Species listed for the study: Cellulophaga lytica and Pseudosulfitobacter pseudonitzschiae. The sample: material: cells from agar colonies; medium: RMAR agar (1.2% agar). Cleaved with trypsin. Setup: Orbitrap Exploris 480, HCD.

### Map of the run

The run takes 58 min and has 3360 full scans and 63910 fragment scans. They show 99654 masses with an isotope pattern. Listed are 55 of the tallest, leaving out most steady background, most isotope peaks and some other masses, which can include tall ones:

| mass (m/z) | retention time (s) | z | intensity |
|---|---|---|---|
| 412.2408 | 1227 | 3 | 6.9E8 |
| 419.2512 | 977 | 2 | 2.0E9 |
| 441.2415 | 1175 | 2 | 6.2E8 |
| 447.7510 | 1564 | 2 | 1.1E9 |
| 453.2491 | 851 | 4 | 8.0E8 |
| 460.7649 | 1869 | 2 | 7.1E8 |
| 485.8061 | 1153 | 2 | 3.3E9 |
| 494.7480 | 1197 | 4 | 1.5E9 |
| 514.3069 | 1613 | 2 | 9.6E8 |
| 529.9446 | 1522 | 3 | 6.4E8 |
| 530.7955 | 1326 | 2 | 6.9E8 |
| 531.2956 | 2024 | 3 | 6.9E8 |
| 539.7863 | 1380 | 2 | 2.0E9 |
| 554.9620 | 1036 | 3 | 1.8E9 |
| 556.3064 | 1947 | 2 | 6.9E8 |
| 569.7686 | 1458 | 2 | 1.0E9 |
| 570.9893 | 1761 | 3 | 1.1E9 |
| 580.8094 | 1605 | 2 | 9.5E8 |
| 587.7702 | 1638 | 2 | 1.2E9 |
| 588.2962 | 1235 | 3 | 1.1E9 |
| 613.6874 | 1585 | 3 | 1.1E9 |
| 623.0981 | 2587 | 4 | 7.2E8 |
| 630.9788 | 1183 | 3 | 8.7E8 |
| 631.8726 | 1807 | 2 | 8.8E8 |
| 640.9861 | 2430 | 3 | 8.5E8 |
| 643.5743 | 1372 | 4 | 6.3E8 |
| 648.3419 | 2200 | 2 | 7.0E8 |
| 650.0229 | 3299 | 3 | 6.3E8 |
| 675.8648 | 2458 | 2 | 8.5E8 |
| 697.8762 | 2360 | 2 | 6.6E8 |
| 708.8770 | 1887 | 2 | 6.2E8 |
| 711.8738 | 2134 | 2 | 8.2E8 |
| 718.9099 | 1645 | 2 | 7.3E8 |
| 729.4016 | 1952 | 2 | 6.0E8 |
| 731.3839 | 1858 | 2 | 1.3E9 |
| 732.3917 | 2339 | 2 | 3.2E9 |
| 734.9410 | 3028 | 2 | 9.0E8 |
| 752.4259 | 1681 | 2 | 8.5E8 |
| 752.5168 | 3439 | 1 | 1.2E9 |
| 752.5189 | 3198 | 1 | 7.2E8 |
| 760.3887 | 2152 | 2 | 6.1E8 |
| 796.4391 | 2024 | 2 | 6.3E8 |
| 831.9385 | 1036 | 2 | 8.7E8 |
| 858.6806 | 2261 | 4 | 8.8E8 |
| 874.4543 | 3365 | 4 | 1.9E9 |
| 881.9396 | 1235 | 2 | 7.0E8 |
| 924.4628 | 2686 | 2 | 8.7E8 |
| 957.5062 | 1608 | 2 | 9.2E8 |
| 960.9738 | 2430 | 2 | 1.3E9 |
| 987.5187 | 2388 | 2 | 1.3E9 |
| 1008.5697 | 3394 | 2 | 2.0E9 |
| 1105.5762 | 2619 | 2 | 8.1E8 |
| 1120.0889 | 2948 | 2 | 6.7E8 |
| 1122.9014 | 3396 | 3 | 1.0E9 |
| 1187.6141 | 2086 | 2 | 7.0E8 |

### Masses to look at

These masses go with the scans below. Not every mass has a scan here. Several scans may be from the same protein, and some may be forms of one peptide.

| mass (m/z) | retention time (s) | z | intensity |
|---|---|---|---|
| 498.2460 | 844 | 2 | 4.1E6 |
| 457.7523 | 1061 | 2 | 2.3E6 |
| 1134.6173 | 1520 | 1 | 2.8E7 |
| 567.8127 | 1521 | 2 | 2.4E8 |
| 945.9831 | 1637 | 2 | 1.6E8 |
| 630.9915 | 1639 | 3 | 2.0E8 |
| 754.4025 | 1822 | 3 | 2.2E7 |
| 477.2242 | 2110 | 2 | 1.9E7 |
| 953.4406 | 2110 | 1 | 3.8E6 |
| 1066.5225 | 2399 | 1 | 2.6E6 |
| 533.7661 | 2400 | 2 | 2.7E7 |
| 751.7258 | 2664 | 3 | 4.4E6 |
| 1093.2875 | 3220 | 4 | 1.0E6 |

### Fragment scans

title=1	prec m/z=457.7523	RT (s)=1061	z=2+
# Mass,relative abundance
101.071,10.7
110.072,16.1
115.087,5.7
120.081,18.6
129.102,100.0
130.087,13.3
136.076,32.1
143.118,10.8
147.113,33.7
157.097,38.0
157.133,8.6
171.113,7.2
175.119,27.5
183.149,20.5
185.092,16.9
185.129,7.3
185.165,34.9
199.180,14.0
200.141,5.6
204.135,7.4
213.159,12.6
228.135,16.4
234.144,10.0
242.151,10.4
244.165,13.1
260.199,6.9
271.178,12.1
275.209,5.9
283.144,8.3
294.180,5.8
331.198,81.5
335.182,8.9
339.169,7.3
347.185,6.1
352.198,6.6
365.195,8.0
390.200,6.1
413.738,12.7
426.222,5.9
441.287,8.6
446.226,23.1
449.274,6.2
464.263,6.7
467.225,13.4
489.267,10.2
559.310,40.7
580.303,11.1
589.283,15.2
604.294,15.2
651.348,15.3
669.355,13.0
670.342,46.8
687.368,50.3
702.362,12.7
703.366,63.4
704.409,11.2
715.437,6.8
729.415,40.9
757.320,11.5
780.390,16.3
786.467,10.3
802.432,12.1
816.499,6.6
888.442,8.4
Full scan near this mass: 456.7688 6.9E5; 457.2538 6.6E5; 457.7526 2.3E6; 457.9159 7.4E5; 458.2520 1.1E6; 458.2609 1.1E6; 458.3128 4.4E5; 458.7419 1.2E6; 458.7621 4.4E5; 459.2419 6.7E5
Marked peaks: 101.071: immonium Q; 129.102: y1-H2O; 130.087: y1-NH3; 147.113: y1; 200.141: a3; 228.135: b3; 234.144: y2; 331.198: y3; 335.182: y6-H2O++; 339.169: b4-NH3; 446.226: y4; 559.310: y5; 669.355: y6-H2O; 670.342: y6-NH3; 687.368: y6
Call: GGIQLDPSK - almost certain

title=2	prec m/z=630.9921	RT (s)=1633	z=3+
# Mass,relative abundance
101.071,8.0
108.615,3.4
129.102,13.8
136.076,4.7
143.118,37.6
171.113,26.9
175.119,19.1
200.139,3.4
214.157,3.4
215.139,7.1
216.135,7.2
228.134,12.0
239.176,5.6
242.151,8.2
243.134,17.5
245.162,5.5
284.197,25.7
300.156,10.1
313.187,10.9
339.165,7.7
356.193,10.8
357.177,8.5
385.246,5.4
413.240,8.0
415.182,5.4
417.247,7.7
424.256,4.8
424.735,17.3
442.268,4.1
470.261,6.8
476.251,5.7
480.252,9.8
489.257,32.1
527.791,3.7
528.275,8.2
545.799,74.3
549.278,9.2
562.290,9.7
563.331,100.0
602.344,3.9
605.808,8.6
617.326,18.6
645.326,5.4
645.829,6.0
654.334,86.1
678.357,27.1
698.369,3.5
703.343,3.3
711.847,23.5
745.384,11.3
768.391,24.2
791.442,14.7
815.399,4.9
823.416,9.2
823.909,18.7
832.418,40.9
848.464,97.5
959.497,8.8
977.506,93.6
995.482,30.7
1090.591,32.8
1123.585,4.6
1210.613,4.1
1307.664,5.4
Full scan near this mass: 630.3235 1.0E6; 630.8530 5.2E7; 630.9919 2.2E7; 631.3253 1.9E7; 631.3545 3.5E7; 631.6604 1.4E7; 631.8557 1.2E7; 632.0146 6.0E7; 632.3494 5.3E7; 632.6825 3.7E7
Compared with scan 1, the neutral mass is about 976.46 Da heavier. Recurring here: scan 1's b3. Moved by the same mass: that scan's y1 to 1123.585 (y9 here), y2 to 1210.613 (y10 here), y3 to 1307.664 (y11 here).
Marked peaks: 101.071: immonium Q; 136.076: immonium Y; 175.119: y1; 200.139: a3; 228.134: b3; 313.187: int PSK; 339.165: b4-NH3; 356.193: b4; 357.177: int QLD; 417.247: y3; 476.251: int PSKY; 528.275: y4-H2O; 562.290: y9++; 605.808: y10++; 617.326: y5; 645.326: y11-H2O++; 645.829: y11-H2O++ 13C; 654.334: y11++; 711.847: y12++; 745.384: y6; 768.391: b8; 823.416: y14-H2O++; 823.909: y14-NH3++; 832.418: y7; 995.482: y8; 1123.585: y9; 1210.613: y10; 1307.664: y11
Call: GGIQLDPSKYSQAELER - almost certain
Probable co-eluting peptide: GIIEGLDPYKR/2 at m/z 630.85, with 171.113: b2; 284.197: b3; 413.240: b4; 470.261: b5; 563.331: y4; 678.357: y5; 698.369: b7; 791.442: y6; 848.464: y7; 977.506: y8; 1090.591: y9

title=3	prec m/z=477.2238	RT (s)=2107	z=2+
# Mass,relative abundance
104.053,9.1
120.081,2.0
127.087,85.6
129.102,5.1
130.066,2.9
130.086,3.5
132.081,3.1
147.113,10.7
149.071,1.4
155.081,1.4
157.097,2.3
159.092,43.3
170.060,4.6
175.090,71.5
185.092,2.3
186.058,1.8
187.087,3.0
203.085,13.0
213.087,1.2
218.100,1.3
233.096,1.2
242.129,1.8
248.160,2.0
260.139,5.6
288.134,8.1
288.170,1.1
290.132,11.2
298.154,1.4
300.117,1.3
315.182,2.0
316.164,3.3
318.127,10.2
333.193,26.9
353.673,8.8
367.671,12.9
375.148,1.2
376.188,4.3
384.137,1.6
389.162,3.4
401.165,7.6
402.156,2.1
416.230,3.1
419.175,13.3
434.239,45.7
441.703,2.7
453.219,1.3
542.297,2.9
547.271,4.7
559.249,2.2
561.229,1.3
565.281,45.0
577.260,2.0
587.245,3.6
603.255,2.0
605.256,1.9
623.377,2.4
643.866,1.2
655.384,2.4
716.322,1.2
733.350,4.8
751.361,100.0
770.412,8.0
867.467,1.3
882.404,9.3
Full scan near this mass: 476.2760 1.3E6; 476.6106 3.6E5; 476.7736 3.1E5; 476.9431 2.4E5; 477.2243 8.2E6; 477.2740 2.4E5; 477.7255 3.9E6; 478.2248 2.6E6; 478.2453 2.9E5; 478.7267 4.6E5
Marked peaks: 104.053: immonium M; 129.102: y1-H2O; 130.086: y1-NH3; 147.113: y1; 159.092: immonium W; 175.090: a2; 203.085: b2; 233.096: int MT; 260.139: int TW-CO; 288.134: int TW; 290.132: int MW-CO; 315.182: y2-H2O; 316.164: y2-NH3; 318.127: int MW; 333.193: y2; 367.671: y5-NH3++; 376.188: y5++; 389.162: b3; 401.165: int WMT-H2O; 416.230: y3-H2O; 419.175: int WMT; 434.239: y3; 441.703: y6++; 547.271: y4-H2O; 565.281: y4; 605.256: int WMTW; 733.350: y5-H2O; 751.361: y5; 882.404: y6
Call: AMWMTWK - almost certain

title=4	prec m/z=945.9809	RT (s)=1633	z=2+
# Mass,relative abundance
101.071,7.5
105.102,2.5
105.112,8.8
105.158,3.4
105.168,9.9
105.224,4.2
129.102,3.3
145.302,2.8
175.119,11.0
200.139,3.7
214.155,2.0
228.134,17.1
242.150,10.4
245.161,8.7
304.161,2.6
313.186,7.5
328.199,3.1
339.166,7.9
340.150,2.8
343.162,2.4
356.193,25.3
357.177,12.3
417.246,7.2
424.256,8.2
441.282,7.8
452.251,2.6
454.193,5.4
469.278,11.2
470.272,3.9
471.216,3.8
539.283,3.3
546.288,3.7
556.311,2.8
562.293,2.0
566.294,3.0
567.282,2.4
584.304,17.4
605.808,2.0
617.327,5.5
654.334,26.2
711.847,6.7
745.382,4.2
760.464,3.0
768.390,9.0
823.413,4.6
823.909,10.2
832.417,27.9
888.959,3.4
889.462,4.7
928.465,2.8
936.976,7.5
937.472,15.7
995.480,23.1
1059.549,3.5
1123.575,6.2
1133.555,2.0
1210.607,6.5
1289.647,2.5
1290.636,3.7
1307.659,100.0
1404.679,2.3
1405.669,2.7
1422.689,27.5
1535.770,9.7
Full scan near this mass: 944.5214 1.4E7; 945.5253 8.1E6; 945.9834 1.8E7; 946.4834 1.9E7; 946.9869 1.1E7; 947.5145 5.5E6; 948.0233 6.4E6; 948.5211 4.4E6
Same neutral mass as scan 2, in a different charge state and at about the same time. The peaks in common include that scan's y8, y9, y9++, y10, y10++, y11, y11++ and y12++.
Marked peaks: 101.071: immonium Q; 175.119: y1; 200.139: a3; 214.155: int IQ-CO; 228.134: b3; 242.150: int IQ; 304.161: y2; 313.186: int PSK; 328.199: a4; 339.166: b4-NH3; 356.193: b4; 357.177: int QLD; 417.246: y3; 441.282: a5; 452.251: b5-NH3; 469.278: b5; 546.288: y4; 556.311: a6; 562.293: y9++; 566.294: b6-H2O; 567.282: b6-NH3; 584.304: b6; 605.808: y10++; 617.327: y5; 654.334: y11++; 711.847: y12++; 745.382: y6; 768.390: b8; 823.413: y14-H2O++; 823.909: y14-NH3++; 832.417: y7; 888.959: y15++; 889.462: y15++ 13C; 936.976: p-H2O++; 937.472: p-NH3++; 995.480: y8; 1059.549: b10; 1123.575: y9; 1210.607: y10; 1289.647: y11-H2O; 1290.636: y11-NH3; 1307.659: y11; 1404.679: y12-H2O; 1405.669: y12-NH3; 1422.689: y12; 1535.770: y13
Call: GGIQLDPSKYSQAELER - almost certain

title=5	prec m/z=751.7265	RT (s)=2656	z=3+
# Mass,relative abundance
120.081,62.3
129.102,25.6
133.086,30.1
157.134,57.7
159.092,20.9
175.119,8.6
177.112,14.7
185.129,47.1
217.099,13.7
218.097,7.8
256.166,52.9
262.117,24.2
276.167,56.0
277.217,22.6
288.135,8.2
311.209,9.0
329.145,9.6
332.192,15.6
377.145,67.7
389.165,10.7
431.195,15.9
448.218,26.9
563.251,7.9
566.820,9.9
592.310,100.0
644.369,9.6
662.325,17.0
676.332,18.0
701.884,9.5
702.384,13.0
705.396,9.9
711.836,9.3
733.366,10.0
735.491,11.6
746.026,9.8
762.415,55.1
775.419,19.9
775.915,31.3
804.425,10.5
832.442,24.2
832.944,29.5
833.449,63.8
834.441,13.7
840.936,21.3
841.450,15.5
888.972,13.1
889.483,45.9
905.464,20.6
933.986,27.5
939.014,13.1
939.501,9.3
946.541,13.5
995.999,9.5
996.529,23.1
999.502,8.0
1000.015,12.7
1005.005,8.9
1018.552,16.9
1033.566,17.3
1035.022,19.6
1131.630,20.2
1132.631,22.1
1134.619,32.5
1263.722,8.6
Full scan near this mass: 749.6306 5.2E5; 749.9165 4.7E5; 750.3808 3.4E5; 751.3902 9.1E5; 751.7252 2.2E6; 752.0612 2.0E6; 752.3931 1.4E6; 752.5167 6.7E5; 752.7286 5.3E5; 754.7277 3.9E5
Marked peaks: 129.102: y1-H2O; 157.134: a2; 159.092: immonium W; 185.129: b2; 256.166: b3; 288.135: int TW; 332.192: y4; 389.165: int AMW; 592.310: y6; 705.396: y7; 762.415: y8; 775.419: y15++; 775.915: y15++ 13C; 832.442: y16-NH3++; 832.944: y16-NH3++ 13C; 833.449: y9; 840.936: y16++; 933.986: y17++; 946.541: y10; 999.502: y18++; 1033.566: y11; 1035.022: y19++; 1134.619: y12
Call: ALAMWMTWKTSLAGLPYGGAK - almost certain

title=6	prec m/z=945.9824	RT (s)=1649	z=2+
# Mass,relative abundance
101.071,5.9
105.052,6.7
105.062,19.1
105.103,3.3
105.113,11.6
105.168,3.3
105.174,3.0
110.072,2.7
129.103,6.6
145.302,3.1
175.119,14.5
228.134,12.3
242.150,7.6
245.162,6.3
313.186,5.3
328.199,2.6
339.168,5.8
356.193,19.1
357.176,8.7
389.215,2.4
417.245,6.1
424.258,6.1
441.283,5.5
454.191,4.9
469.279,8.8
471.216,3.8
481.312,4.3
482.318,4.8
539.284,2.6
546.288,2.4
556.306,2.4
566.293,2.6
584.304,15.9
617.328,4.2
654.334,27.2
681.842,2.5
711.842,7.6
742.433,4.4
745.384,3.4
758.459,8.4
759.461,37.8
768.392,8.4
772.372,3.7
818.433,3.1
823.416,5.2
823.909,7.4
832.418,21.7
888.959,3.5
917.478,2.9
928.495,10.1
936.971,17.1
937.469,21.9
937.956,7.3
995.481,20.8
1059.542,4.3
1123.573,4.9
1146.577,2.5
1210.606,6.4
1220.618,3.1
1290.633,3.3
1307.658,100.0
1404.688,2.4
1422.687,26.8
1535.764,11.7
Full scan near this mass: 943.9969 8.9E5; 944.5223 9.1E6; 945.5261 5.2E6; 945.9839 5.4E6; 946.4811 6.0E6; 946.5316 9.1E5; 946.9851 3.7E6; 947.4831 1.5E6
The same precursor as scan 4 and at about the same time. Shared peaks include that scan's y9, y10, y11, y11++, y12, y12++, y13 and y15++.
Marked peaks: 101.071: immonium Q; 175.119: y1; 228.134: b3; 242.150: int IQ; 313.186: int PSK; 328.199: a4; 339.168: b4-NH3; 356.193: b4; 357.176: int QLD; 417.245: y3; 441.283: a5; 469.279: b5; 546.288: y4; 556.306: a6; 566.293: b6-H2O; 584.304: b6; 617.328: y5; 654.334: y11++; 711.842: y12++; 745.384: y6; 768.392: b8; 823.416: y14-H2O++; 823.909: y14-NH3++; 832.418: y7; 888.959: y15++; 917.478: y16++; 936.971: p-H2O++; 937.469: p-NH3++; 995.481: y8; 1059.542: b10; 1123.573: y9; 1146.577: b11; 1210.606: y10; 1290.633: y11-NH3; 1307.658: y11; 1404.688: y12-H2O; 1422.687: y12; 1535.764: y13
Call: GGIQLDPSKYSQAELER - almost certain

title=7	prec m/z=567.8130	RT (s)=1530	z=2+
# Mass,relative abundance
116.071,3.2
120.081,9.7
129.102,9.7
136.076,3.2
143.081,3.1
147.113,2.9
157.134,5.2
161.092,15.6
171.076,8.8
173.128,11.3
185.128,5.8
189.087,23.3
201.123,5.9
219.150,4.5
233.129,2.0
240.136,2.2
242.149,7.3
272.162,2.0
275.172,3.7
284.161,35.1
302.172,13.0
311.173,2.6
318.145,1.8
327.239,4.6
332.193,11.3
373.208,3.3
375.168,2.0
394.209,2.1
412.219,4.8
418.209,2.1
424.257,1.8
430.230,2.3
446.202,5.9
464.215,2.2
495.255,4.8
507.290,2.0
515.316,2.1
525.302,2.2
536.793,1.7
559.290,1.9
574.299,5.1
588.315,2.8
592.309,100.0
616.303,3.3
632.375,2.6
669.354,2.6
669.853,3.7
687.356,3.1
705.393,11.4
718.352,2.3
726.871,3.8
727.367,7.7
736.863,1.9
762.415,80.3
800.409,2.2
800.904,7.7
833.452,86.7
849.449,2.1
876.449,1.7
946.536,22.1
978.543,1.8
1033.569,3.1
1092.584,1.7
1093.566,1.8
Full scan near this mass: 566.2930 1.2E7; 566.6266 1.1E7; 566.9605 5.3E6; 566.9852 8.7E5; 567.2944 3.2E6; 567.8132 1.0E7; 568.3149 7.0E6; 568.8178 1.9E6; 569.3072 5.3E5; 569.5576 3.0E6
Compared with scan 5, the neutral mass is about 1118.55 Da lighter. Shared peaks include scan 5's y4, y6, y7, y8, y9, y10 and y11.
Marked peaks: 129.102: y1-H2O; 136.076: immonium Y; 147.113: y1; 157.134: int LA-CO; 161.092: a2; 171.076: b2-H2O; 185.128: int LA; 189.087: b2; 201.123: y2-NH3; 242.149: int LAG; 272.162: int SLA; 275.172: y3; 284.161: b3-H2O; 302.172: b3; 318.145: int PYG; 332.193: y4; 373.208: b4; 375.168: int PYGG; 412.219: b5-H2O; 430.230: b5; 446.202: int PYGGA; 495.255: y5; 525.302: b6-H2O; 592.309: y6; 705.393: y7; 762.415: y8; 833.452: y9; 946.536: y10; 1033.569: y11
Call: TSLAGLPYGGAK - almost certain

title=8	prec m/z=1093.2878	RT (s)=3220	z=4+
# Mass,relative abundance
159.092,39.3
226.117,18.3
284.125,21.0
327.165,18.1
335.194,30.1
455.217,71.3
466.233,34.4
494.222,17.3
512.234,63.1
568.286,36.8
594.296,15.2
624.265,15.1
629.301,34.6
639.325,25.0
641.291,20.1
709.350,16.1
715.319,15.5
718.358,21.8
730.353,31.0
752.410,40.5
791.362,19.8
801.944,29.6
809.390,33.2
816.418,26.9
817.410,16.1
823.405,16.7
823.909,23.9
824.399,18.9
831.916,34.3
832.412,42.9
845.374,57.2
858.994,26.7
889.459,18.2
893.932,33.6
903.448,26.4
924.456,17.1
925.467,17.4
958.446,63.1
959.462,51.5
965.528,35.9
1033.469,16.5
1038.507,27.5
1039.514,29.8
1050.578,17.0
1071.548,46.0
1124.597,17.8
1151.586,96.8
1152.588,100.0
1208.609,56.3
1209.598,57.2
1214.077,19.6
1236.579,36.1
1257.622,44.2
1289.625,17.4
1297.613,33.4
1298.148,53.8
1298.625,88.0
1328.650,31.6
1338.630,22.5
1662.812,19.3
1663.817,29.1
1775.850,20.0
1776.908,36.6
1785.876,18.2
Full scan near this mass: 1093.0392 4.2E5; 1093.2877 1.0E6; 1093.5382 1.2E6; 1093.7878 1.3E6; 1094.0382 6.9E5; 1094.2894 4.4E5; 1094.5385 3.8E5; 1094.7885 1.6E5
Marked peaks: 159.092: y3-H2O++; 284.125: int GPE; 327.165: int PQT; 335.194: y3; 455.217: int PELD; 466.233: y4; 568.286: b4; 629.301: y5; 639.325: b5; 641.291: int PDVNTN; 709.350: b13-NH3++; 730.353: y6; 752.410: b6; 823.405: b15-NH3++; 823.909: b15-NH3++ 13C; 831.916: b15++; 832.412: b15++ 13C; 845.374: y7; 924.456: b8; 925.467: b8 13C; 958.446: y8; 1038.507: b9; 1039.514: b9 13C; 1071.548: y9; 1151.586: b10; 1152.588: b10 13C; 1208.609: b11; 1257.622: y10; 1297.613: y23++; 1328.650: y11; 1662.812: b15; 1663.817: b15 13C; 1785.876: y15
Call: RFTYALGDNIGPELDIPAPDVNTNPQTMAWILDTYMSTK isolated at M+1 - highly likely

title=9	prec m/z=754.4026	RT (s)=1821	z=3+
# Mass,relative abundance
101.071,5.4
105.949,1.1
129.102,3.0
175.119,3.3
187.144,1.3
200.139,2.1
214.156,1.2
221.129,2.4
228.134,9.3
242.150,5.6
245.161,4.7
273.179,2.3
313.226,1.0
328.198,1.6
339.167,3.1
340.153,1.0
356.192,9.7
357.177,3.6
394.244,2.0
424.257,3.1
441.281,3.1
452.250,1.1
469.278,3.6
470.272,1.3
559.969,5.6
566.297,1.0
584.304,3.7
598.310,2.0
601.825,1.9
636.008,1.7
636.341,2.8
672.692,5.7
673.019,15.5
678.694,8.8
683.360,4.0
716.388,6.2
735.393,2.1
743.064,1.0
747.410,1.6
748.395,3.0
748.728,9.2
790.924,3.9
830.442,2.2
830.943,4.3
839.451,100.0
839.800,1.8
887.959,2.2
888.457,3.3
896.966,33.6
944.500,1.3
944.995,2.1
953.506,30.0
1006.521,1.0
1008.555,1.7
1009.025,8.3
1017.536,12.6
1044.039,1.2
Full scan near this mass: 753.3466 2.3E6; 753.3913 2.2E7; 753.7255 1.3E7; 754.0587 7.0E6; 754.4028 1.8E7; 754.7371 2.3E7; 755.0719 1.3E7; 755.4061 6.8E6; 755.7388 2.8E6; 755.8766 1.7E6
Against scan 2, this peptide measures about 370.23 Da heavier. Recurring here: that scan's b3, b4 and y1. Shifted by that mass, divided by the ion's charge: that scan's y9++ to 747.410 (y12++ here), y10++ to 790.924 (y13++ here), y11++ to 839.451 (y14++ here), y12++ to 896.966 (y15++ here).
Marked peaks: 101.071: immonium Q; 175.119: y1; 200.139: a3; 214.156: int IQ-CO; 228.134: b3; 242.150: int IQ; 273.179: y4++; 328.198: a4; 339.167: b4-NH3; 356.192: b4; 357.177: int QLD; 394.244: y6++; 441.281: a5; 452.250: b5-NH3; 469.278: b5; 566.297: b6-H2O; 584.304: b6; 601.825: y10++; 678.694: y17+++; 683.360: y11++; 716.388: y18+++; 735.393: y19+++; 747.410: y12++; 748.395: p-H2O+++; 748.728: p-NH3+++; 790.924: y13++; 830.442: y14-H2O++; 830.943: y14-NH3++; 839.451: y14++; 887.959: y15-H2O++; 888.457: y15-NH3++; 896.966: y15++; 944.500: y16-H2O++; 944.995: y16-NH3++; 953.506: y16++; 1009.025: y17-NH3++; 1017.536: y17++; 1044.039: b19++
Call: GGIQLDPSKYSQAELERITR - almost certain

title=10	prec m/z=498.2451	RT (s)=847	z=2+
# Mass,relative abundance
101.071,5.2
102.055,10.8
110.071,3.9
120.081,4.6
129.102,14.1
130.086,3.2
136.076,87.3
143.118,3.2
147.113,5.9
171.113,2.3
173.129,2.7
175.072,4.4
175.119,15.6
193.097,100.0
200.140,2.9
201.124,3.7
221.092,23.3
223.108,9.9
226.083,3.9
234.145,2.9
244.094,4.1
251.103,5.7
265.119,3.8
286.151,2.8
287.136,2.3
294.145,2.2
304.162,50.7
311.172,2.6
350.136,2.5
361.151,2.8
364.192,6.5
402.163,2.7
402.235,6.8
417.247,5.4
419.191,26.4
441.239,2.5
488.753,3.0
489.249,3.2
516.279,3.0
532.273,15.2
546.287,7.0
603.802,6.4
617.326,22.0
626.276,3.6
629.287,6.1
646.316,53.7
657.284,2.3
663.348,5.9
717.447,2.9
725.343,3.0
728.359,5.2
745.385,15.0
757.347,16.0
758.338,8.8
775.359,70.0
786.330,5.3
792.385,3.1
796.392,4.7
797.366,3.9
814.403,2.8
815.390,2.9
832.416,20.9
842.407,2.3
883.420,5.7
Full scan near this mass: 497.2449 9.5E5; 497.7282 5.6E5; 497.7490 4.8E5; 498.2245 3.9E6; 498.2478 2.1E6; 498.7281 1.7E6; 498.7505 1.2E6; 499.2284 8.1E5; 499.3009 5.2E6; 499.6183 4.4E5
Compared with scan 4, this peptide measures about 895.47 Da lighter. Recurring here: scan 4's y1, y2, y3, y4, y5, y6 and y7.
Marked peaks: 101.071: immonium Q; 102.055: immonium E; 136.076: immonium Y; 175.119: y1; 223.108: a2; 251.103: b2; 286.151: y2-H2O; 287.136: y2-NH3; 304.162: y2; 361.151: b3-H2O; 364.192: y6-H2O++; 417.247: y3; 546.287: y4; 617.326: y5; 728.359: y6-NH3; 745.385: y6; 814.403: y7-H2O; 815.390: y7-NH3; 832.416: y7
Call: YSQAELER - almost certain
Probable co-eluting peptide: GYENIDER/2 at m/z 498.22, with 221.092: b2; 350.136: b3; 419.191: y3; 532.273: y4; 646.316: y5; 775.359: y6

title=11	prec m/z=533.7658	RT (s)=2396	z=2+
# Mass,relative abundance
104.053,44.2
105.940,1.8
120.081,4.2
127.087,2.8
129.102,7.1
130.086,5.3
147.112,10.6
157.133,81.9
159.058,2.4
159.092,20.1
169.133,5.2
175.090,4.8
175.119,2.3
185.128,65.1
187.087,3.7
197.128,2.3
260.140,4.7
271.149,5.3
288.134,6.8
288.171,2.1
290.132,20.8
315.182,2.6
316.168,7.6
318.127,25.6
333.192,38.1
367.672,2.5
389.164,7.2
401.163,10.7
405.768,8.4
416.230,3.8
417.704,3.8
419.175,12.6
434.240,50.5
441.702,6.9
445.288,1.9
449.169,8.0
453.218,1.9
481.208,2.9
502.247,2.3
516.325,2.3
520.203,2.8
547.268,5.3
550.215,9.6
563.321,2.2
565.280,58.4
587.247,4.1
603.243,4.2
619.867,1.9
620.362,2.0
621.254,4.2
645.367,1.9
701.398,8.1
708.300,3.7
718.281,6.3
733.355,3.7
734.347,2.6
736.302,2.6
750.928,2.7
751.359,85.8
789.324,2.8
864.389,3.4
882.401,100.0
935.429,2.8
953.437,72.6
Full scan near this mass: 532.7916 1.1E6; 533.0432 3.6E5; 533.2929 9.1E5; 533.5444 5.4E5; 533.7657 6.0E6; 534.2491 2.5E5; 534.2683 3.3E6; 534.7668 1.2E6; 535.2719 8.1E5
Relative to scan 3, this peptide measures about 113.08 Da heavier. The peaks in common include that scan's y1, y2, y3, y4, y5, y6 and y6++. Moved by the same mass: scan 3's b2 to 316.168 (b3 here), b3 to 502.247 (b4 here).
Marked peaks: 104.053: immonium M; 129.102: y1-H2O; 130.086: y1-NH3; 147.112: y1; 157.133: a2; 159.092: immonium W; 185.128: b2; 260.140: int TW-CO; 288.134: int TW; 288.171: a3; 290.132: int MW-CO; 315.182: y2-H2O; 316.168: b3; 318.127: int MW; 333.192: y2; 367.672: y5-NH3++; 389.164: int AMW; 401.163: int WMT-H2O; 416.230: y3-H2O; 419.175: int WMT; 434.240: y3; 441.702: y6++; 449.169: int MWM; 502.247: b4; 520.203: int AMWM; 547.268: y4-H2O; 550.215: int MWMT; 565.280: y4; 733.355: y5-H2O; 751.359: y5; 864.389: y6-H2O; 882.401: y6; 935.429: y7-H2O; 953.437: y7
Call: LAMWMTWK - almost certain

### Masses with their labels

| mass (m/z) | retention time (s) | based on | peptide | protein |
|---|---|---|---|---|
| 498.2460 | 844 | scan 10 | YSQAELER | Glutamate dehydrogenase (F0RFP1) |
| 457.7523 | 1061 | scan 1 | GGIQLDPSK | Glutamate dehydrogenase (F0RFP1) |
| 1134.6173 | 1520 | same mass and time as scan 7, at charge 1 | TSLAGLPYGGAK | Glutamate dehydrogenase (F0RFP1) |
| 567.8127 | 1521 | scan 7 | TSLAGLPYGGAK | Glutamate dehydrogenase (F0RFP1) |
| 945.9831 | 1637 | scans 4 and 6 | GGIQLDPSKYSQAELER | Glutamate dehydrogenase (F0RFP1) |
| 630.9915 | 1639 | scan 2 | GGIQLDPSKYSQAELER | Glutamate dehydrogenase (F0RFP1) |
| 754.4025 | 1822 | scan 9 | GGIQLDPSKYSQAELERITR | Glutamate dehydrogenase (F0RFP1) |
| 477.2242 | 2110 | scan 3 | AMWMTWK | Glutamate dehydrogenase (F0RFP1) |
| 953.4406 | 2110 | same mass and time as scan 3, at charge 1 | AMWMTWK | Glutamate dehydrogenase (F0RFP1) |
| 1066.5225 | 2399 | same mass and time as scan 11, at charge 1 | LAMWMTWK | Glutamate dehydrogenase (F0RFP1) |
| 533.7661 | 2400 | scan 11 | LAMWMTWK | Glutamate dehydrogenase (F0RFP1) |
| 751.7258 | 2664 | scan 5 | ALAMWMTWKTSLAGLPYGGAK | Glutamate dehydrogenase (F0RFP1) |
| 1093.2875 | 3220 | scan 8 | RFTYALGDNIGPELDIPAPDVNTNPQTMAWILDTYMSTK isolated at M+1 | Glutamate dehydrogenase (F0RFP1) |

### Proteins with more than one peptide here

- Scans 1, 2, 3, 4, 5, 6, 7, 8, 9, 10 and 11: 9 peptides of Glutamate dehydrogenase (Celly_1161, F0RFP1). These scans cover residues 92-171 of its 427 residues.